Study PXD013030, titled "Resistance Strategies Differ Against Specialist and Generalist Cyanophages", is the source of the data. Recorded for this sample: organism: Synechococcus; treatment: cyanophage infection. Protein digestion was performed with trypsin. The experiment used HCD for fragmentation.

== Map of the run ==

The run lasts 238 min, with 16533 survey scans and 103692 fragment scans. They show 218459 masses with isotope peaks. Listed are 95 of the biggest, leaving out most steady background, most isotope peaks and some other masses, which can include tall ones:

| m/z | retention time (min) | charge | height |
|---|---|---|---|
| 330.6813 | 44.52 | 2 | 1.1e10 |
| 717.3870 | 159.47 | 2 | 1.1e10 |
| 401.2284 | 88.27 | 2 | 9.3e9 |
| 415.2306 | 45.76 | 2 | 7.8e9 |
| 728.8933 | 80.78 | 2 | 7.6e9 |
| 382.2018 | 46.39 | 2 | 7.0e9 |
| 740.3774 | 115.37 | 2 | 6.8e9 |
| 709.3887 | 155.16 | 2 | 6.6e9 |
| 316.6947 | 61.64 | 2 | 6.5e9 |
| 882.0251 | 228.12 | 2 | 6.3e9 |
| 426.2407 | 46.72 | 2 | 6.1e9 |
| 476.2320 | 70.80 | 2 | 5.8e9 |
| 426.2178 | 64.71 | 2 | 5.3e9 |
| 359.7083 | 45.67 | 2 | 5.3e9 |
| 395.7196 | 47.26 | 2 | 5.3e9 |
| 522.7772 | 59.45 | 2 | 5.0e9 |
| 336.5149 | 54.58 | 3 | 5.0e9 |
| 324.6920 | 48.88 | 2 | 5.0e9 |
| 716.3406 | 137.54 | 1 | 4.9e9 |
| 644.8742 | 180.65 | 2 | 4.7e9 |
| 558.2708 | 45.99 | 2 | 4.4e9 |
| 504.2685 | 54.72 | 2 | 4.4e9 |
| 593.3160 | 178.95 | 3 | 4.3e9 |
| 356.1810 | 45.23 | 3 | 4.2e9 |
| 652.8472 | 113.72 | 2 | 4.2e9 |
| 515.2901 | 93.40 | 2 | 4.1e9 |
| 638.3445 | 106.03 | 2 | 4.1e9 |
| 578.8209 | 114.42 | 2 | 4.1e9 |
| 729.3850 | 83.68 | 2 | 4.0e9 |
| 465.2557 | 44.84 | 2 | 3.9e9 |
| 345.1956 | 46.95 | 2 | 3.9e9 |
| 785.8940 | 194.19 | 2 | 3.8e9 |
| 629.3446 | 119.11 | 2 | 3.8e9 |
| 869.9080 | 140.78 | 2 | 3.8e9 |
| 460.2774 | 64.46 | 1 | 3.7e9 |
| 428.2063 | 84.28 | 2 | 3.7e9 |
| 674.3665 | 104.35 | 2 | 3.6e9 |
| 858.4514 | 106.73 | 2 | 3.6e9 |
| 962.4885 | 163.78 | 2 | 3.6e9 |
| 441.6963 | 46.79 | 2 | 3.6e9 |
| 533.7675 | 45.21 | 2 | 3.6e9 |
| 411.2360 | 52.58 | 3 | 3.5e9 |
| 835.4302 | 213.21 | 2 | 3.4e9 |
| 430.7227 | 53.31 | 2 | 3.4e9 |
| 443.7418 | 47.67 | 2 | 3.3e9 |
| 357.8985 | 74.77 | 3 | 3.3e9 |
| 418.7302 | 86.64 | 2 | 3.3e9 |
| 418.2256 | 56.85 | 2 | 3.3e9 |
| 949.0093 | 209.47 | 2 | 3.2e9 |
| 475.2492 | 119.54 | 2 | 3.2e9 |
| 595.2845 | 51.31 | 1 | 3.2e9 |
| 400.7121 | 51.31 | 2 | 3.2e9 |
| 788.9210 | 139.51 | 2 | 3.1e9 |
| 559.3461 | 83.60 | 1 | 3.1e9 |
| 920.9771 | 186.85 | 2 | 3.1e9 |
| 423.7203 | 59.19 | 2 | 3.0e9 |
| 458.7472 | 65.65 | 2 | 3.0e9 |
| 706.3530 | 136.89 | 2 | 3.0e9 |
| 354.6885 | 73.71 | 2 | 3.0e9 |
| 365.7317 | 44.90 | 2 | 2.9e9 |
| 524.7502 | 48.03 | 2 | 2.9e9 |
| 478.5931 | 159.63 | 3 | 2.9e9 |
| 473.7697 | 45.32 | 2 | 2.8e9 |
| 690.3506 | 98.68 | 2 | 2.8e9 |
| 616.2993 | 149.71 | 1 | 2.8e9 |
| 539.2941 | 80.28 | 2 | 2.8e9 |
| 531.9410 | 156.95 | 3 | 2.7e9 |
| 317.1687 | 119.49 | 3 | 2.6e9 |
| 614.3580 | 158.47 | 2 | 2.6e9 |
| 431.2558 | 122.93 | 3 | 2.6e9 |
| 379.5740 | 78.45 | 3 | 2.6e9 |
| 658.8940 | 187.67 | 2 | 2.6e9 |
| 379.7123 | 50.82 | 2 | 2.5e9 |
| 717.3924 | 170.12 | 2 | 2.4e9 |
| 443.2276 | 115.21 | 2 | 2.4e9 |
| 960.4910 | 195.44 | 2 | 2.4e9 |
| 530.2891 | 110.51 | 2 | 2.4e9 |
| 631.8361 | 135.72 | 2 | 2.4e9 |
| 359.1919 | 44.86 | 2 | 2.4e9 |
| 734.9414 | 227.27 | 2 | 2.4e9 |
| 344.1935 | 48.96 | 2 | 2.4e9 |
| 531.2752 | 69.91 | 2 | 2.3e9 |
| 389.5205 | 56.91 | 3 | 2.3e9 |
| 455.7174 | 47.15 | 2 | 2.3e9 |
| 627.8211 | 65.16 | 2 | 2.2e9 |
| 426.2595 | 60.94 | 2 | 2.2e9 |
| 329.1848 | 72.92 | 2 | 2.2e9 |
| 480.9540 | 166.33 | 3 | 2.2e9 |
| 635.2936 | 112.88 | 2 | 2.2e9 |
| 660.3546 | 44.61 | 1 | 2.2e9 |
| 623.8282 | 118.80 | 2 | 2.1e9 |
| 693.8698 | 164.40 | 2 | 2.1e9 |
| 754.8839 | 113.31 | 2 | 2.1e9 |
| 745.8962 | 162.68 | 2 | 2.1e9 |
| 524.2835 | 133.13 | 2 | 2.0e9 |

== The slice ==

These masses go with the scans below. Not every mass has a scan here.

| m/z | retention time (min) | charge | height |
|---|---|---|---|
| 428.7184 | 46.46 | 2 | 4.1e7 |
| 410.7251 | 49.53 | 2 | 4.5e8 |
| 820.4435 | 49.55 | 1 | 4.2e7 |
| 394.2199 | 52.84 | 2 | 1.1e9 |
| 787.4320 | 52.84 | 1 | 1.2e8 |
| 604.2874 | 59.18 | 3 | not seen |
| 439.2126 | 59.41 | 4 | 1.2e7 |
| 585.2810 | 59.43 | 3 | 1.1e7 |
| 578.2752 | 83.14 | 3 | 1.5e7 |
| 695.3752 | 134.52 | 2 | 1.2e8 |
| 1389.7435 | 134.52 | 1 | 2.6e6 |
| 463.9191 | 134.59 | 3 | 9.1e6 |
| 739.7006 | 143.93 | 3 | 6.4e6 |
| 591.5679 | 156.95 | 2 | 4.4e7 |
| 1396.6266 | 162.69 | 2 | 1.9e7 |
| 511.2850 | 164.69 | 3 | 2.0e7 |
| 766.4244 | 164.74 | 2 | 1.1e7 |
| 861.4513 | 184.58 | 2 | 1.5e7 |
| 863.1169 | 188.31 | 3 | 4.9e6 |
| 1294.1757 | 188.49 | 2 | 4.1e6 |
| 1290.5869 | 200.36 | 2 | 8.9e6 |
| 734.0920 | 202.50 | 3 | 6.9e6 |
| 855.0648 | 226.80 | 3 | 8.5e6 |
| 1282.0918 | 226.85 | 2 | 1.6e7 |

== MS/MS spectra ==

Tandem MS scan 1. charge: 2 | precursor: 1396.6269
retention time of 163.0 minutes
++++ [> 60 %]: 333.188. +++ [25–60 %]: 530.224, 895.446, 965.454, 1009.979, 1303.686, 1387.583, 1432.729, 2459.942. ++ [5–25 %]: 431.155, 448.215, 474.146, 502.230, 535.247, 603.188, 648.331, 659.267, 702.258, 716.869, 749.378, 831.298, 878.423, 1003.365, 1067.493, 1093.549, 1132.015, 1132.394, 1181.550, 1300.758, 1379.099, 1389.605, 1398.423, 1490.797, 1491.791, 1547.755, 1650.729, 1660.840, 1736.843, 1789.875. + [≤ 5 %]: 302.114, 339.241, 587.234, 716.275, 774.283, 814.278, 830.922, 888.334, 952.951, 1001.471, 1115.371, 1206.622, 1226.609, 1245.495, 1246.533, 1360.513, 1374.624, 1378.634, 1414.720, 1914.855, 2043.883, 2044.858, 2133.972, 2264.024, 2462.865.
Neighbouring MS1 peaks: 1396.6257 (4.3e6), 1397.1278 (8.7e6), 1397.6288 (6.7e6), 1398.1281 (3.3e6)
Interpretation: FN(-nh3)GEVEDNDELDEPIKSETLSDGTR
Estimated confidence: leaning, 70%
Other contenders: none of these (doubtful, 30%)
Marked peaks:
302.114 b3
333.188 y3
339.241 internal PIK
431.155 b4
448.215 y4
474.146 internal EDND
502.230 a5
530.224 b5
535.247 y5
648.331 y6
659.267 b6
716.869 y13 2+
749.378 y7
830.922 y15 2+
878.423 y8
888.334 b8
895.446 y16 2+
952.951 y17 2+
965.454 y9
1001.471 y18-NH3 2+
1003.365 b9
1009.979 y18 2+
1067.493 y19 2+
1093.549 y10
1115.371 b10-NH3
1132.015 y20 2+
1181.550 y21 2+
1206.622 y11
1245.495 b11
1303.686 y12
1360.513 b12
1414.720 y13-H2O
1432.729 y13
1547.755 y14
1660.840 y15
1789.875 y16
2043.883 b18
2133.972 y19

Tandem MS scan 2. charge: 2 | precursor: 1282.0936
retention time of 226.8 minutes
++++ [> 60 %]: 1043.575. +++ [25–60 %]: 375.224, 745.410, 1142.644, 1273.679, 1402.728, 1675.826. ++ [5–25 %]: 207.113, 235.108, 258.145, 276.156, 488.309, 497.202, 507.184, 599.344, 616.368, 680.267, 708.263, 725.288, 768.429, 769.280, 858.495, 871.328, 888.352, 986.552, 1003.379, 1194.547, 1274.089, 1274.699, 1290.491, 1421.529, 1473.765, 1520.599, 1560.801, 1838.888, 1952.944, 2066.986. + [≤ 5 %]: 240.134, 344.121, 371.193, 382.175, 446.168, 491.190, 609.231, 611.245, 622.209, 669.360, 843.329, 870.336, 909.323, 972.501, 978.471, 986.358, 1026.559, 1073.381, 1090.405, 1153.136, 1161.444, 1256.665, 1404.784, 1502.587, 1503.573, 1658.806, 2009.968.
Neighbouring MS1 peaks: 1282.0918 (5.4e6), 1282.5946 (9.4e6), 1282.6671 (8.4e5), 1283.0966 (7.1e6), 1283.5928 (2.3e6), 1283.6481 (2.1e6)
Interpretation: YAFDGGNYDSAEMVGQLEQLVEK
Estimated confidence: confident, 99%
Marked peaks:
207.113 a2
235.108 b2
258.145 y2-H2O
276.156 y2
344.121 internal DGGN
371.193 internal QLE
375.224 y3
382.175 b3
488.309 y4
497.202 b4
599.344 y5-NH3
611.245 b6
616.368 y5
708.263 b7-NH3
725.288 b7
745.410 y6
858.495 y7
870.336 b8-H2O
871.328 b8-NH3
888.352 b8
986.358 b9-NH3
986.552 y8
1003.379 b9
1026.559 y9-NH3
1043.575 y9
1073.381 b10-NH3
1090.405 b10
1142.644 y10
1161.444 b11
1256.665 y11-NH3
1273.679 y11
1290.491 b12
1402.728 y12
1421.529 b13
1473.765 y13
1502.587 b14-H2O
1503.573 b14-NH3
1520.599 b14
1560.801 y14
1658.806 y15-NH3
1675.826 y15
1838.888 y16
1952.944 y17
2009.968 y18
2066.986 y19

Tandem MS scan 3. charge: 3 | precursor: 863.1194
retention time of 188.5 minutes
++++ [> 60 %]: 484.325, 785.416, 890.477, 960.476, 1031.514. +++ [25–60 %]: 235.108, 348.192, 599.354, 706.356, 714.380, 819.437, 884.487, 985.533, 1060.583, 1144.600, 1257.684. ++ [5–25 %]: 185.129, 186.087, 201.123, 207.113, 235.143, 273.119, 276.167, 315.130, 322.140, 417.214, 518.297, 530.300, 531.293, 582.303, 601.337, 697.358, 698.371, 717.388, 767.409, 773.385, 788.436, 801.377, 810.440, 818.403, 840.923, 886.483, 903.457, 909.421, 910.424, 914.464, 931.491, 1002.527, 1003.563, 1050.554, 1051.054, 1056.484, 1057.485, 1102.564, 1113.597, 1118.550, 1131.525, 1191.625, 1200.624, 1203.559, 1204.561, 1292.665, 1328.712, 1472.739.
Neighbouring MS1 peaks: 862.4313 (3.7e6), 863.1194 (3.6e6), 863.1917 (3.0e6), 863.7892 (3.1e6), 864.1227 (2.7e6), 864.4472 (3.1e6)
Interpretation: AYILNDGAILASGQSQTVADDPLVR
Estimated confidence: confident, 99%
Marked peaks:
207.113 a2
235.108 b2
273.119 internal SGQ
348.192 b3
484.325 y4
599.354 y5
697.358 y6-NH3
714.380 y6
767.409 y7-H2O
785.416 y7
801.377 b8-NH3
818.403 b8
884.487 y8
914.464 b9-NH3
931.491 b9
985.533 y9
1113.597 y10
1200.624 y11
1472.739 y14

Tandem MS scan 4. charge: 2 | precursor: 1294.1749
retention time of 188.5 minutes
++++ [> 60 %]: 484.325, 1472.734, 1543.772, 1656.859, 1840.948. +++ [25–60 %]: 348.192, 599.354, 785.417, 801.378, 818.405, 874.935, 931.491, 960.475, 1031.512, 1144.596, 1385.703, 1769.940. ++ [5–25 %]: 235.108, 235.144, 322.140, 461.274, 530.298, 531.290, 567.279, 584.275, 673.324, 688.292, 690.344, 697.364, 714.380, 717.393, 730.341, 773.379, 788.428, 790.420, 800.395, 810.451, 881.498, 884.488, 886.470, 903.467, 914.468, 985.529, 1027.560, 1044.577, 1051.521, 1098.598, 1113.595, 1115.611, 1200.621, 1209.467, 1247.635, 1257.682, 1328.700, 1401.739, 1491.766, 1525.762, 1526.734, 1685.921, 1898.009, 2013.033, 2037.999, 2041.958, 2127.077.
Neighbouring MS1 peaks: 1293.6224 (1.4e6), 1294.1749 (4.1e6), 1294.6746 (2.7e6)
The same neutral mass as scan 3, in a different charge state and at about the same time. Recurring here: scan 3's y5, y6, y7, y8, y9, y10, y11 and y14.
Interpretation: AYILNDGAILASGQSQTVADDPLVR
Estimated confidence: confident, 99%
Marked peaks:
235.108 b2
348.192 b3
461.274 b4
484.325 y4
599.354 y5
673.324 b6-NH3
690.344 b6
714.380 y6
730.341 b7-NH3
785.417 y7
800.395 b8-H2O
801.378 b8-NH3
818.405 b8
884.488 y8
914.468 b9-NH3
931.491 b9
985.529 y9
1044.577 b10
1113.595 y10
1115.611 b11
1200.621 y11
1385.703 y13
1472.734 y14
1525.762 y15-H2O
1526.734 y15-NH3
1543.772 y15
1656.859 y16
1769.940 y17
1898.009 y19
2013.033 y20
2127.077 y21

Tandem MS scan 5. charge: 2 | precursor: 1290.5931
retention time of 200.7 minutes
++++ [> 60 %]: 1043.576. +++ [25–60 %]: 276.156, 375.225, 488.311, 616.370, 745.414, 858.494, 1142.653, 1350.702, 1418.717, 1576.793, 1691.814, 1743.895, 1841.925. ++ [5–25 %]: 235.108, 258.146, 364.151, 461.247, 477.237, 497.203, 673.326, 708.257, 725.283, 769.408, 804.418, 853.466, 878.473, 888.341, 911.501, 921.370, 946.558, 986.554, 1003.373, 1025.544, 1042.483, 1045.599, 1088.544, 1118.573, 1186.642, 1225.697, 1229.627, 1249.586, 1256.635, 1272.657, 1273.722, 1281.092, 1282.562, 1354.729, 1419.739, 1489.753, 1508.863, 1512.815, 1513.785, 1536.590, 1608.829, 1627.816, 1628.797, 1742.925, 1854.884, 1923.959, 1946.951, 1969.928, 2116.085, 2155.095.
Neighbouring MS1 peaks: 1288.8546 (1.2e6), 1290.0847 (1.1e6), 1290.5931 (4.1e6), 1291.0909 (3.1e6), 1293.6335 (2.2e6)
Interpretation: YAFDGGNYDSAEM(ox)VGQLEQLVEK as its M+1 isotope
Estimated confidence: confident, 98%
Marked peaks:
235.108 b2
258.146 y2-H2O
276.156 y2
375.225 y3
488.311 y4
497.203 b4
616.370 y5
708.257 b7-NH3
725.283 b7
745.414 y6
858.494 y7
888.341 b8
986.554 y8
1003.373 b9
1025.544 y9-H2O
1043.576 y9
1142.653 y10
1272.657 y11-NH3
1281.092 p-H2O 2+
1354.729 y12-CH4SO
1418.717 y12
1489.753 y13
1536.590 b14
1576.793 y14
1627.816 y15-CH4SO
1691.814 y15
1854.884 y16

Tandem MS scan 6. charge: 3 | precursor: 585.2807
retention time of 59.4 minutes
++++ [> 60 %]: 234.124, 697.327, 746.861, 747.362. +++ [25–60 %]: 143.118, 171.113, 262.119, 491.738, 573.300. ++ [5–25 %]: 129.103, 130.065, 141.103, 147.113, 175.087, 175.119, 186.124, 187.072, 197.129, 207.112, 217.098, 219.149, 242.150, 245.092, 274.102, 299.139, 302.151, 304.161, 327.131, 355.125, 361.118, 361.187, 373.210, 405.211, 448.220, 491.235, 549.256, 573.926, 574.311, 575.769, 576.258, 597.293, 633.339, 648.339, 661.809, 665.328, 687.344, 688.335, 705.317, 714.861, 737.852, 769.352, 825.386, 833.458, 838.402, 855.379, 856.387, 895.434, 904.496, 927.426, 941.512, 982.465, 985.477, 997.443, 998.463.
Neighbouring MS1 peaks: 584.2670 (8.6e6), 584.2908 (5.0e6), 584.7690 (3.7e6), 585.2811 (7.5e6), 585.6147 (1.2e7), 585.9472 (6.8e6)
Interpretation: NFVAEC(cam)EAGKPEM(ox)KK
Estimated confidence: confident, 99%
Marked peaks:
129.103 y1-H2O
147.113 y1
234.124 a2
245.092 b2-NH3
262.119 b2
361.118 internal AEC(cam)
361.187 b3
648.339 y5
661.809 y11 2+
665.328 y12-CH4SO 2+
697.327 y12 2+
714.861 y13-CH4SO 2+
737.852 y13-H2O 2+
746.861 y13 2+
747.362 y13 2+ iso1
833.458 y7
904.496 y8

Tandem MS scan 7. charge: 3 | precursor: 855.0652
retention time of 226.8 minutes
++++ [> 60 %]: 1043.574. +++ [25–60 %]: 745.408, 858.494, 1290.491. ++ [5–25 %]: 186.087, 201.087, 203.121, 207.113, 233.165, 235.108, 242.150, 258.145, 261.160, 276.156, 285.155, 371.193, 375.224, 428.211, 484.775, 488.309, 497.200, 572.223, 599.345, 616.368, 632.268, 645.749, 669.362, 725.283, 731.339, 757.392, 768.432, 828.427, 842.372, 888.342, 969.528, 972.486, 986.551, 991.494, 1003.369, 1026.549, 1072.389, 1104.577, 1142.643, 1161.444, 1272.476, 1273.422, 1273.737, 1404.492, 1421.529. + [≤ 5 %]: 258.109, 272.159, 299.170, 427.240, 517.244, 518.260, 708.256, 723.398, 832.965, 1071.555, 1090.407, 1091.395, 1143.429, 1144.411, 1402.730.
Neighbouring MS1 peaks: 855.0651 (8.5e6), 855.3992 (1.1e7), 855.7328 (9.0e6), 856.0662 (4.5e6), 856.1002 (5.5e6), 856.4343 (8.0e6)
Same neutral mass as scan 2, at another charge and at about the same time. Shared peaks include that scan's y4, y5, y6, y7, y8, y9, y10 and y12.
Interpretation: YAFDGGNYDSAEMVGQLEQLVEK
Estimated confidence: confident, 99%
Marked peaks:
186.087 internal GQ
201.087 internal AE
207.113 a2
235.108 b2
242.150 internal QL
258.109 internal EQ
258.145 y2-H2O
276.156 y2
285.155 internal VGQ
299.170 internal GQL
371.193 internal QLE
375.224 y3
428.211 internal GQLE
484.775 y8-H2O 2+
488.309 y4
497.200 b4
599.345 y5-NH3
616.368 y5
708.256 b7-NH3
725.283 b7
745.408 y6
858.494 y7
888.342 b8
969.528 y8-NH3
986.551 y8
1003.369 b9
1026.549 y9-NH3
1043.574 y9
1072.389 b10-H2O
1090.407 b10
1142.643 y10
1143.429 b11-H2O
1144.411 b11-NH3
1161.444 b11
1272.476 b12-H2O
1290.491 b12
1402.730 y12
1404.492 b13-NH3
1421.529 b13

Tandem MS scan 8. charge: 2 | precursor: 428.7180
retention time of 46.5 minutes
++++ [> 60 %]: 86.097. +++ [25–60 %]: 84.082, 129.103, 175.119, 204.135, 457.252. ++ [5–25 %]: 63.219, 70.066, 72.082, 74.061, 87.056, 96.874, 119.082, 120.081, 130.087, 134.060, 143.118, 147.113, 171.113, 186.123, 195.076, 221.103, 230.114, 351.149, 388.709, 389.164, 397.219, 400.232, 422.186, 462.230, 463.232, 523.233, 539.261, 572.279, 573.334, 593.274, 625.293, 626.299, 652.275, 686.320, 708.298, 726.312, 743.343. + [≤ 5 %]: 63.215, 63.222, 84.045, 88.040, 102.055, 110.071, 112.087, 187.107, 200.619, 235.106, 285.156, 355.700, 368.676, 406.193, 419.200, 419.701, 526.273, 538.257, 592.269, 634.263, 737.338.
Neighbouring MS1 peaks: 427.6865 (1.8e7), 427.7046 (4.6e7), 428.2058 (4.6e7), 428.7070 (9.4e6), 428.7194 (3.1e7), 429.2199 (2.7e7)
Interpretation: LGNN(deam)GPQR
Estimated confidence: confident, 99%
Marked peaks:
70.066 immonium P
84.045 immonium Q-NH3
86.097 immonium L/I
87.056 immonium N
112.087 immonium R-NH3
143.118 a2
171.113 b2
175.119 y1
285.156 b3
400.232 y3
457.252 y4
572.279 y5
686.320 y6
726.312 y7-NH3
743.343 y7

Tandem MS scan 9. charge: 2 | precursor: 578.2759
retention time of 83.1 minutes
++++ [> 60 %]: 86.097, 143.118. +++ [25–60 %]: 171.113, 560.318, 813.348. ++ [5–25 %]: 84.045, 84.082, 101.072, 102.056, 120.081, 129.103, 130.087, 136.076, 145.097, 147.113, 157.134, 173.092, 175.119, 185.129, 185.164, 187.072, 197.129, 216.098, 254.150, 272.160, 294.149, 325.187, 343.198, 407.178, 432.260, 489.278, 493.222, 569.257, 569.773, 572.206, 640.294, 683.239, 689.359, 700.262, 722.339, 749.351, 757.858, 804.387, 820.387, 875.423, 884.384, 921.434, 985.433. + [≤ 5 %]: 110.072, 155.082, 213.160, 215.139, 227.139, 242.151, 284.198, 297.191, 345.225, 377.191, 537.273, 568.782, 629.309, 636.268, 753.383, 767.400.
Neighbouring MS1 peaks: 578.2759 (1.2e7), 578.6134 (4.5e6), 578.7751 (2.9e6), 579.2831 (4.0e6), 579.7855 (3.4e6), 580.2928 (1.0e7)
Interpretation: GITALQM(diox)DM(ox)K
Estimated confidence: fairly confident, 90%
Marked peaks:
84.045 immonium Q-NH3
84.082 immonium K-NH3
86.097 immonium L/I
101.072 immonium Q
129.103 y1-H2O
130.087 y1-NH3
143.118 a2
145.097 internal TA-CO
147.113 y1
155.082 internal TA-H2O
157.134 internal AL-CO
171.113 b2
173.092 internal TA
185.129 internal AL
197.129 internal IT-H2O
215.139 internal IT
242.151 internal LQ
254.150 b3-H2O
272.160 b3
294.149 y2
325.187 b4-H2O
343.198 b4
407.178 y6 2+
493.222 y8 2+
572.206 y4
636.268 y5-CH4SO
683.239 y5-NH3
700.262 y5
749.351 y6-CH4SO
813.348 y6
820.387 y7-CH4SO
884.384 y7
921.434 y8-CH4SO
985.433 y8

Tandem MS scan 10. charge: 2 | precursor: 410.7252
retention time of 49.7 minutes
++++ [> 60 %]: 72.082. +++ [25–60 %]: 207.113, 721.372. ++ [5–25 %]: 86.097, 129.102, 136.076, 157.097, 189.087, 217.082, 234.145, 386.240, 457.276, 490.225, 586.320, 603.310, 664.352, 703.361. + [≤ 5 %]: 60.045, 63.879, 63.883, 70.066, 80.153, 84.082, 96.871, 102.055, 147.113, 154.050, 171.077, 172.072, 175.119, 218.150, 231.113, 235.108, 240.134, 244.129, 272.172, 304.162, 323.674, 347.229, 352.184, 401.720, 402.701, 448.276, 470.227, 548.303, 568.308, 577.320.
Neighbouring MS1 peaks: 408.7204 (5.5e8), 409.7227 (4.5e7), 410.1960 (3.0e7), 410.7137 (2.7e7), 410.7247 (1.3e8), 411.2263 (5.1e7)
Interpretation: VGSETLSK
Estimated confidence: confident, 99%
Marked peaks:
60.045 immonium S
72.082 immonium V
84.082 immonium K-NH3
86.097 immonium L/I
102.055 immonium E
129.102 a2
147.113 y1
157.097 b2
189.087 internal SE-CO
217.082 internal SE
234.145 y2
244.129 b3
323.674 y6-H2O 2+
347.229 y3
352.184 y7-H2O 2+
401.720 p-H2O 2+
448.276 y4
577.320 y5
664.352 y6
703.361 y7-H2O
721.372 y7

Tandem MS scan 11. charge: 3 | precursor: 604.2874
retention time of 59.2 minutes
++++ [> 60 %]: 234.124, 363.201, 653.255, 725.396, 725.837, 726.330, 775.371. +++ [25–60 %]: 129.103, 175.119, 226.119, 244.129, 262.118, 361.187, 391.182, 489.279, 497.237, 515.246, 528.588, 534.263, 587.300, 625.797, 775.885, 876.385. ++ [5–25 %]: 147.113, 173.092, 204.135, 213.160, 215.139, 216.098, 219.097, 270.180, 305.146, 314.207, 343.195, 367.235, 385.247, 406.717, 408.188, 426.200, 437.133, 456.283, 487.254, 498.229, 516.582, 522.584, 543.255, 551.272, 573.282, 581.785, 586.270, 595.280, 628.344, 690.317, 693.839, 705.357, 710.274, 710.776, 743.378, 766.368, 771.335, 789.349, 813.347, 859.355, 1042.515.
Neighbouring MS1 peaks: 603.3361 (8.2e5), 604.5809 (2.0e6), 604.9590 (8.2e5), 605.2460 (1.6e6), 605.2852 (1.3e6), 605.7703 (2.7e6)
Interpretation: NFVAEC(cam)EAGKPEM(ox)K(cam)K
Estimated confidence: doubtful, 30%
Other contenders: NFVAEC(cam)EAGKPE(cam)M(ox)KK (doubtful, 5%); none of these (leaning, 65%)
Marked peaks, assuming the first:
129.103 y1-H2O
147.113 y1
234.124 a2
262.118 b2
361.187 b3
543.255 b5-H2O
625.797 y10 2+
690.317 y11 2+
693.839 y12-CH4SO 2+
705.357 y5
725.837 y12 2+
766.368 y13-H2O 2+
775.371 y13 2+

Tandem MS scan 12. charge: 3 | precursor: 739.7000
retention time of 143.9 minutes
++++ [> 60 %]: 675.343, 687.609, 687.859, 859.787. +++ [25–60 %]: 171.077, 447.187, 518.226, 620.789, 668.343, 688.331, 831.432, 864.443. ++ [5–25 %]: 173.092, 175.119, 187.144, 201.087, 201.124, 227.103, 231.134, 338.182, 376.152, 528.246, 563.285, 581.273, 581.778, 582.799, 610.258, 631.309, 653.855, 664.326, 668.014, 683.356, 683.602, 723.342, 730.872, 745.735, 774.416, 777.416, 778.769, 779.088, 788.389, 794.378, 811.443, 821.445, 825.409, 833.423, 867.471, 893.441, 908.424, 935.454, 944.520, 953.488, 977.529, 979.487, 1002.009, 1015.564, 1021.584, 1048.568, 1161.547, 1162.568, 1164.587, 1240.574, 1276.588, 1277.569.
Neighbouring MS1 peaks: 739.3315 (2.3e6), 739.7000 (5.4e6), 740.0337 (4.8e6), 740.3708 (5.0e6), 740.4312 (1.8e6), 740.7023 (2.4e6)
Interpretation: HADATNIANFNAISITNNSTK
Estimated confidence: confident, 99%
Marked peaks:
231.134 y2-NH3
528.246 b10 2+
563.285 y5
610.258 b6
620.789 b12 2+
664.326 y6
723.342 b7
777.416 y7
794.378 b8
864.443 y8
908.424 b9
977.529 y9
1048.568 y10
1240.574 b12

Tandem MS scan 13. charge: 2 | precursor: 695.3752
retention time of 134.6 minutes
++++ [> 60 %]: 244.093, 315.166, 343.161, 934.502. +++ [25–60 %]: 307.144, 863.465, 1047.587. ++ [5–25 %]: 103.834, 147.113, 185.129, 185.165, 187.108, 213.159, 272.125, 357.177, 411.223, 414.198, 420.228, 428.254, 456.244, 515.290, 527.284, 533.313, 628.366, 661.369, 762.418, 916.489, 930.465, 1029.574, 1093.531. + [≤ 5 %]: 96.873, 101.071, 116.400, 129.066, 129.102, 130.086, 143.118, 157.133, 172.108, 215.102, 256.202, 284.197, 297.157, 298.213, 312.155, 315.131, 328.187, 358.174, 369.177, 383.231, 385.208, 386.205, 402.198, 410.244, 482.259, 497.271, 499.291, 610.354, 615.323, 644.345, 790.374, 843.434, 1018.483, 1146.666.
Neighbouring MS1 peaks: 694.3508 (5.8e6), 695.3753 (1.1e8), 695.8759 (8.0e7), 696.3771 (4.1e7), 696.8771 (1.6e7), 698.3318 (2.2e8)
Interpretation: AGDVIATTQILC(cam)K
Estimated confidence: confident, 99%
Marked peaks:
101.071 a2
129.066 b2
129.102 y1-H2O
130.086 y1-NH3
147.113 y1
157.133 internal IA-CO
185.129 internal IA
185.165 internal VI-CO
187.108 internal DV-CO
213.159 internal VI
215.102 internal DV
244.093 b3
272.125 internal GDV
284.197 internal VIA
307.144 y2
315.166 a4
328.187 internal DVI
343.161 b4
385.208 internal GDVI
402.198 internal ATTQ
420.228 y3
428.254 a5
456.244 b5
499.291 a6
515.290 y9-H2O 2+
527.284 b6
533.313 y4
644.345 y5-NH3
661.369 y5
762.418 y6
863.465 y7
916.489 y8-H2O
934.502 y8
1029.574 y9-H2O
1047.587 y9
1146.666 y10

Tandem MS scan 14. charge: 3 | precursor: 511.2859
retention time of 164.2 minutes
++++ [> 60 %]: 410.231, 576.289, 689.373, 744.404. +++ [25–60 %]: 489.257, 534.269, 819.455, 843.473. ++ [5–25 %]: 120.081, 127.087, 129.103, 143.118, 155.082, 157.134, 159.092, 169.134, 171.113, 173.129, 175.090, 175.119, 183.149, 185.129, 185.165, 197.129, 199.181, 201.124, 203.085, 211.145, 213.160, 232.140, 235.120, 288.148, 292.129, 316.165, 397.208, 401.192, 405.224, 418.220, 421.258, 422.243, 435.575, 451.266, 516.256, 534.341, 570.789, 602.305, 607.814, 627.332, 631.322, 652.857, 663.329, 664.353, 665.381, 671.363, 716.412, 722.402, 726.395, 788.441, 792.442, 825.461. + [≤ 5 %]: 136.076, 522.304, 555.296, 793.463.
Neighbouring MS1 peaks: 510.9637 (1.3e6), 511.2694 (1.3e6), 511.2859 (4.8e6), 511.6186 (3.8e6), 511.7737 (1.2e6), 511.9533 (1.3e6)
Interpretation: HPAVEPLVLSAWGR
Estimated confidence: confident, 99%
Marked peaks:
143.118 internal AV-CO
159.092 immonium W
171.113 internal AV
173.129 internal LS-CO
175.119 y1
183.149 internal PL-CO
185.165 internal LV-CO
201.124 internal LS
211.145 internal PL
213.160 internal LV
232.140 y2
235.120 b2
288.148 b3-H2O
316.165 b6 2+
397.208 internal PAVE
401.192 y3-NH3
405.224 b4
418.220 y3
422.243 b8 2+
451.266 y8 2+
489.257 y4
516.256 b5-H2O
522.304 b10 2+
534.269 b5
576.289 y5
631.322 b6
671.363 y6-H2O
689.373 y6
716.412 a7
726.395 b7-H2O
744.404 b7
788.441 y7
825.461 b8-H2O
843.473 b8

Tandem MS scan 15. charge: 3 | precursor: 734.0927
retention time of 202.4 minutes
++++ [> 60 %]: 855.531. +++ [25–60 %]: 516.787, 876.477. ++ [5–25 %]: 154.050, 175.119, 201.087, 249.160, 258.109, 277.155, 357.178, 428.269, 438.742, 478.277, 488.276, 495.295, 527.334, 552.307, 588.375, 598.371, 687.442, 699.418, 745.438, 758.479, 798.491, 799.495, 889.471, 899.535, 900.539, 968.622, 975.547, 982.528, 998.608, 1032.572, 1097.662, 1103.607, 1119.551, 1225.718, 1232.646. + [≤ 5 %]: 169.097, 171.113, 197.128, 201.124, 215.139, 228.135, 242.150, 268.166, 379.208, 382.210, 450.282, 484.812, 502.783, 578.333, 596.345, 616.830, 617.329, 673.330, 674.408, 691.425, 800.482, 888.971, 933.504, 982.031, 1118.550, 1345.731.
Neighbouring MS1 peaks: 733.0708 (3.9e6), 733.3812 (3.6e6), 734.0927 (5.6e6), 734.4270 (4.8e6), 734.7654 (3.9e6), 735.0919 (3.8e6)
Interpretation: AGLHVPVAMVGAELPAVNLTIK
Estimated confidence: confident, 99%
Marked peaks:
169.097 internal PA
171.113 internal GL
197.128 internal VP
201.087 internal AE
215.139 internal LT
228.135 internal NL
242.150 b3
258.109 internal GAE
268.166 internal PVA
357.178 internal VGAE
379.208 b4
382.210 internal PAVN
428.269 y8 2+
438.742 b9 2+
450.282 a5
478.277 b5
484.812 y9 2+
488.276 b10 2+
495.295 internal PAVNL
516.787 b11 2+
552.307 b12 2+
588.375 y5
596.345 internal PAVNLT
616.830 b13 2+
617.329 b13 2+ iso1
687.442 y6
745.438 b8
758.479 y7
855.531 y8
876.477 b9
968.622 y9
975.547 b10
1032.572 b11
1097.662 y10
1103.607 b12
1225.718 y12
1232.646 b13
1345.731 b14

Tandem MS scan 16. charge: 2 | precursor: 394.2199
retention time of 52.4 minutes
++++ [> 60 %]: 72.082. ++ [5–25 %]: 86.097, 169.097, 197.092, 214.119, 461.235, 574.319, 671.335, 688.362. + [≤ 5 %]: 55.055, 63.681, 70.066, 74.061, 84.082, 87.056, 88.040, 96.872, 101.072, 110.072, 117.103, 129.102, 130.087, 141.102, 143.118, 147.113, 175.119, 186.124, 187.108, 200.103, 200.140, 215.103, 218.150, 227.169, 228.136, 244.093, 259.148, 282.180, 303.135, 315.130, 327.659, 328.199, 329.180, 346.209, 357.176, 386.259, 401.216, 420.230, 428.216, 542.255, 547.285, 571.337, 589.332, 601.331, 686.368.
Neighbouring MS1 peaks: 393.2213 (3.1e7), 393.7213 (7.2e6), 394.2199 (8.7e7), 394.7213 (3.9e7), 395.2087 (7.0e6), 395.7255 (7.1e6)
Interpretation: VNIDQAK
Estimated confidence: confident, 99%
Marked peaks:
72.082 immonium V
84.082 immonium K-NH3
86.097 immonium L/I
87.056 immonium N
88.040 immonium D
101.072 immonium Q
129.102 y1-H2O
130.087 y1-NH3
147.113 y1
186.124 a2
197.092 b2-NH3
200.103 internal QA
200.140 y2-H2O
214.119 b2
218.150 y2
228.136 internal NI
244.093 internal DQ
315.130 internal DQA
328.199 y3-H2O
329.180 y3-NH3
346.209 y3
357.176 internal IDQ
428.216 internal IDQA
461.235 y4
574.319 y5
671.335 y6-NH3
688.362 y6

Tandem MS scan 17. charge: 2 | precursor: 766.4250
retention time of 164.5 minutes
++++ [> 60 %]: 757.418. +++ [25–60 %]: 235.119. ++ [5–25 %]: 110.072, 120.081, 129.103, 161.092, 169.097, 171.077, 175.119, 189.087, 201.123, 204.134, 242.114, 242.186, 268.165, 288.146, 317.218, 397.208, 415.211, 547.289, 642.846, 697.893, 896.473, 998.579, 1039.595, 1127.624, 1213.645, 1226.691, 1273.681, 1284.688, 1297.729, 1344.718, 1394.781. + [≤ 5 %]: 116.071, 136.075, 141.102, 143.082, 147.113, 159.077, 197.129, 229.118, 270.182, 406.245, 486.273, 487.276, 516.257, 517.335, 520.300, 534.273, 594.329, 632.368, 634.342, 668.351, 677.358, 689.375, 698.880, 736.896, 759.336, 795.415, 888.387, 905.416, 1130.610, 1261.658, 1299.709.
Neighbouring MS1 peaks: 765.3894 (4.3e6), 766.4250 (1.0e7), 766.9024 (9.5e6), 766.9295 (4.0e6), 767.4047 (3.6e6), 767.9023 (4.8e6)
The same neutral mass as scan 14, at another charge and at about the same time. Recurring here: scan 14's b2, b5, y1 and y6.
Interpretation: HPAVEPLVLSAWGR
Estimated confidence: confident, 99%
Marked peaks:
110.072 immonium H
141.102 internal PA-CO
159.077 internal SA
169.097 internal PA
175.119 y1
201.123 internal LS
229.118 internal VE
235.119 b2
268.165 internal PAV
288.146 b3-H2O
397.208 internal PAVE
516.257 b5-H2O
534.273 b5
689.375 y6
697.893 y13 2+
757.418 p-H2O 2+
998.579 y9
1127.624 y10
1226.691 y11
1297.729 y12
1394.781 y13

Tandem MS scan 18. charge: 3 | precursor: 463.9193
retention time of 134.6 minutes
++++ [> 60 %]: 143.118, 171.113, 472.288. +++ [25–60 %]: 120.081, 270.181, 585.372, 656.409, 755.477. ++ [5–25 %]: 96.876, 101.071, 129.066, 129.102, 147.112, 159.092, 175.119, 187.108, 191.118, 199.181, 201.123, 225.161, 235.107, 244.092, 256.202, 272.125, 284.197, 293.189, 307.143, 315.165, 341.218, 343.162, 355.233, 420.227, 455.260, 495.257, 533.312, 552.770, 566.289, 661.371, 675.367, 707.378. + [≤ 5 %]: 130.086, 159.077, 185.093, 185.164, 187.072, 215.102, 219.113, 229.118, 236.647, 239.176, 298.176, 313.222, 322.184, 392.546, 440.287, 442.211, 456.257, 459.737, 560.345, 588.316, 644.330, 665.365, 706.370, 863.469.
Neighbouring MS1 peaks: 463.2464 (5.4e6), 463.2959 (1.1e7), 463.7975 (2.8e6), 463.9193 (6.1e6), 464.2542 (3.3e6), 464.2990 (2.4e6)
The same neutral mass as scan 13, in a different charge state and at about the same time. Recurring here: that scan's b3, b4, y1, y2, y3, y4, y5 and y7.
Interpretation: AGDVIATTQILC(cam)K
Estimated confidence: fairly confident, 90%
Marked peaks:
101.071 a2
129.066 b2
129.102 y1-H2O
130.086 y1-NH3
147.112 y1
244.092 b3
307.143 y2
315.165 a4
343.162 b4
420.227 y3
533.312 y4
661.371 y5
863.469 y7

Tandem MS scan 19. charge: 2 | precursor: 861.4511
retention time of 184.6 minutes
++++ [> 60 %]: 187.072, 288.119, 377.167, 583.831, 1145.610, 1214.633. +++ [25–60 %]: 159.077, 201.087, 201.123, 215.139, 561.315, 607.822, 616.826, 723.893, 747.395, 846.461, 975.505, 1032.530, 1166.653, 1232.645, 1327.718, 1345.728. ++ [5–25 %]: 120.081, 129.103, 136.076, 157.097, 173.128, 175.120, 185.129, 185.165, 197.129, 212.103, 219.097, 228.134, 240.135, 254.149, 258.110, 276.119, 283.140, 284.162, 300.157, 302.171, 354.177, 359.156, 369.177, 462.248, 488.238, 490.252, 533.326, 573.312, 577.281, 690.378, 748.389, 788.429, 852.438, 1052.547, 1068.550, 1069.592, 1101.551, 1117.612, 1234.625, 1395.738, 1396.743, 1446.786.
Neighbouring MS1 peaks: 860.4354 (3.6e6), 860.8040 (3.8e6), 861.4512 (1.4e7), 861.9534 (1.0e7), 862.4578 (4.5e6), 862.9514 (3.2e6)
Interpretation: GVAPHVWVEGLSITGEA
Estimated confidence: confident, 99%
Marked peaks:
129.103 a2
157.097 b2
159.077 internal TG
173.128 internal LS-CO
187.072 internal EG
197.129 internal IT-H2O
201.087 y2-H2O
201.123 internal LS
215.139 internal IT
219.097 y2
228.134 b3
258.110 y3-H2O
276.119 y3
284.162 internal SIT-H2O
288.119 internal TGE
300.157 internal EGL
302.171 internal SIT
359.156 y4-H2O
377.167 y4
462.248 b5
490.252 y5
561.315 b6
573.312 b11 2+
577.281 y6
607.822 b12-H2O 2+
616.826 b12 2+
723.893 b14 2+
747.395 b7
846.461 b8
852.438 p-H2O 2+
975.505 b9
1032.530 b10
1117.612 a11
1145.610 b11
1214.633 b12-H2O
1232.645 b12
1327.718 b13-H2O
1345.728 b13
1446.786 b14

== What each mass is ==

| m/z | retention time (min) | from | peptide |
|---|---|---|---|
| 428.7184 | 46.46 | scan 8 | LGNN(deam)GPQR |
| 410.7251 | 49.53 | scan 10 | VGSETLSK |
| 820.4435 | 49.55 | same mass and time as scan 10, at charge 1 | VGSETLSK |
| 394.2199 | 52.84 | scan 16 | VNIDQAK |
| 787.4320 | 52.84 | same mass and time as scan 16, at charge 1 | VNIDQAK |
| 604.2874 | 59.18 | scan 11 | NFVAEC(cam)EAGKPEM(ox)K(cam)K (only a guess) |
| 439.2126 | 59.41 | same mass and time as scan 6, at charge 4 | NFVAEC(cam)EAGKPEM(ox)KK |
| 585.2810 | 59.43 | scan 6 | NFVAEC(cam)EAGKPEM(ox)KK |
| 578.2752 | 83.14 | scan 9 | GITALQM(diox)DM(ox)K |
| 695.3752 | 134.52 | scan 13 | AGDVIATTQILC(cam)K |
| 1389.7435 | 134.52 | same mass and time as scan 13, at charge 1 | AGDVIATTQILC(cam)K |
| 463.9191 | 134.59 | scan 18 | AGDVIATTQILC(cam)K |
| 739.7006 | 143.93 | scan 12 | HADATNIANFNAISITNNSTK |
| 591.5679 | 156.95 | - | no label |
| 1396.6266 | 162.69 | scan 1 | FN(-nh3)GEVEDNDELDEPIKSETLSDGTR (uncertain) |
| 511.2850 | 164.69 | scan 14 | HPAVEPLVLSAWGR |
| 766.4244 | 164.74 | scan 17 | HPAVEPLVLSAWGR |
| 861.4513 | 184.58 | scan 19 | GVAPHVWVEGLSITGEA |
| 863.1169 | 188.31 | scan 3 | AYILNDGAILASGQSQTVADDPLVR |
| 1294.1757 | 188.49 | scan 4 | AYILNDGAILASGQSQTVADDPLVR |
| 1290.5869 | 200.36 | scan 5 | YAFDGGNYDSAEM(ox)VGQLEQLVEK as its M+1 isotope |
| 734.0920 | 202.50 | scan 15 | AGLHVPVAMVGAELPAVNLTIK |
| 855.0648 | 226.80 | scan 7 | YAFDGGNYDSAEMVGQLEQLVEK |
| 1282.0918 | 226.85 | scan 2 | YAFDGGNYDSAEMVGQLEQLVEK |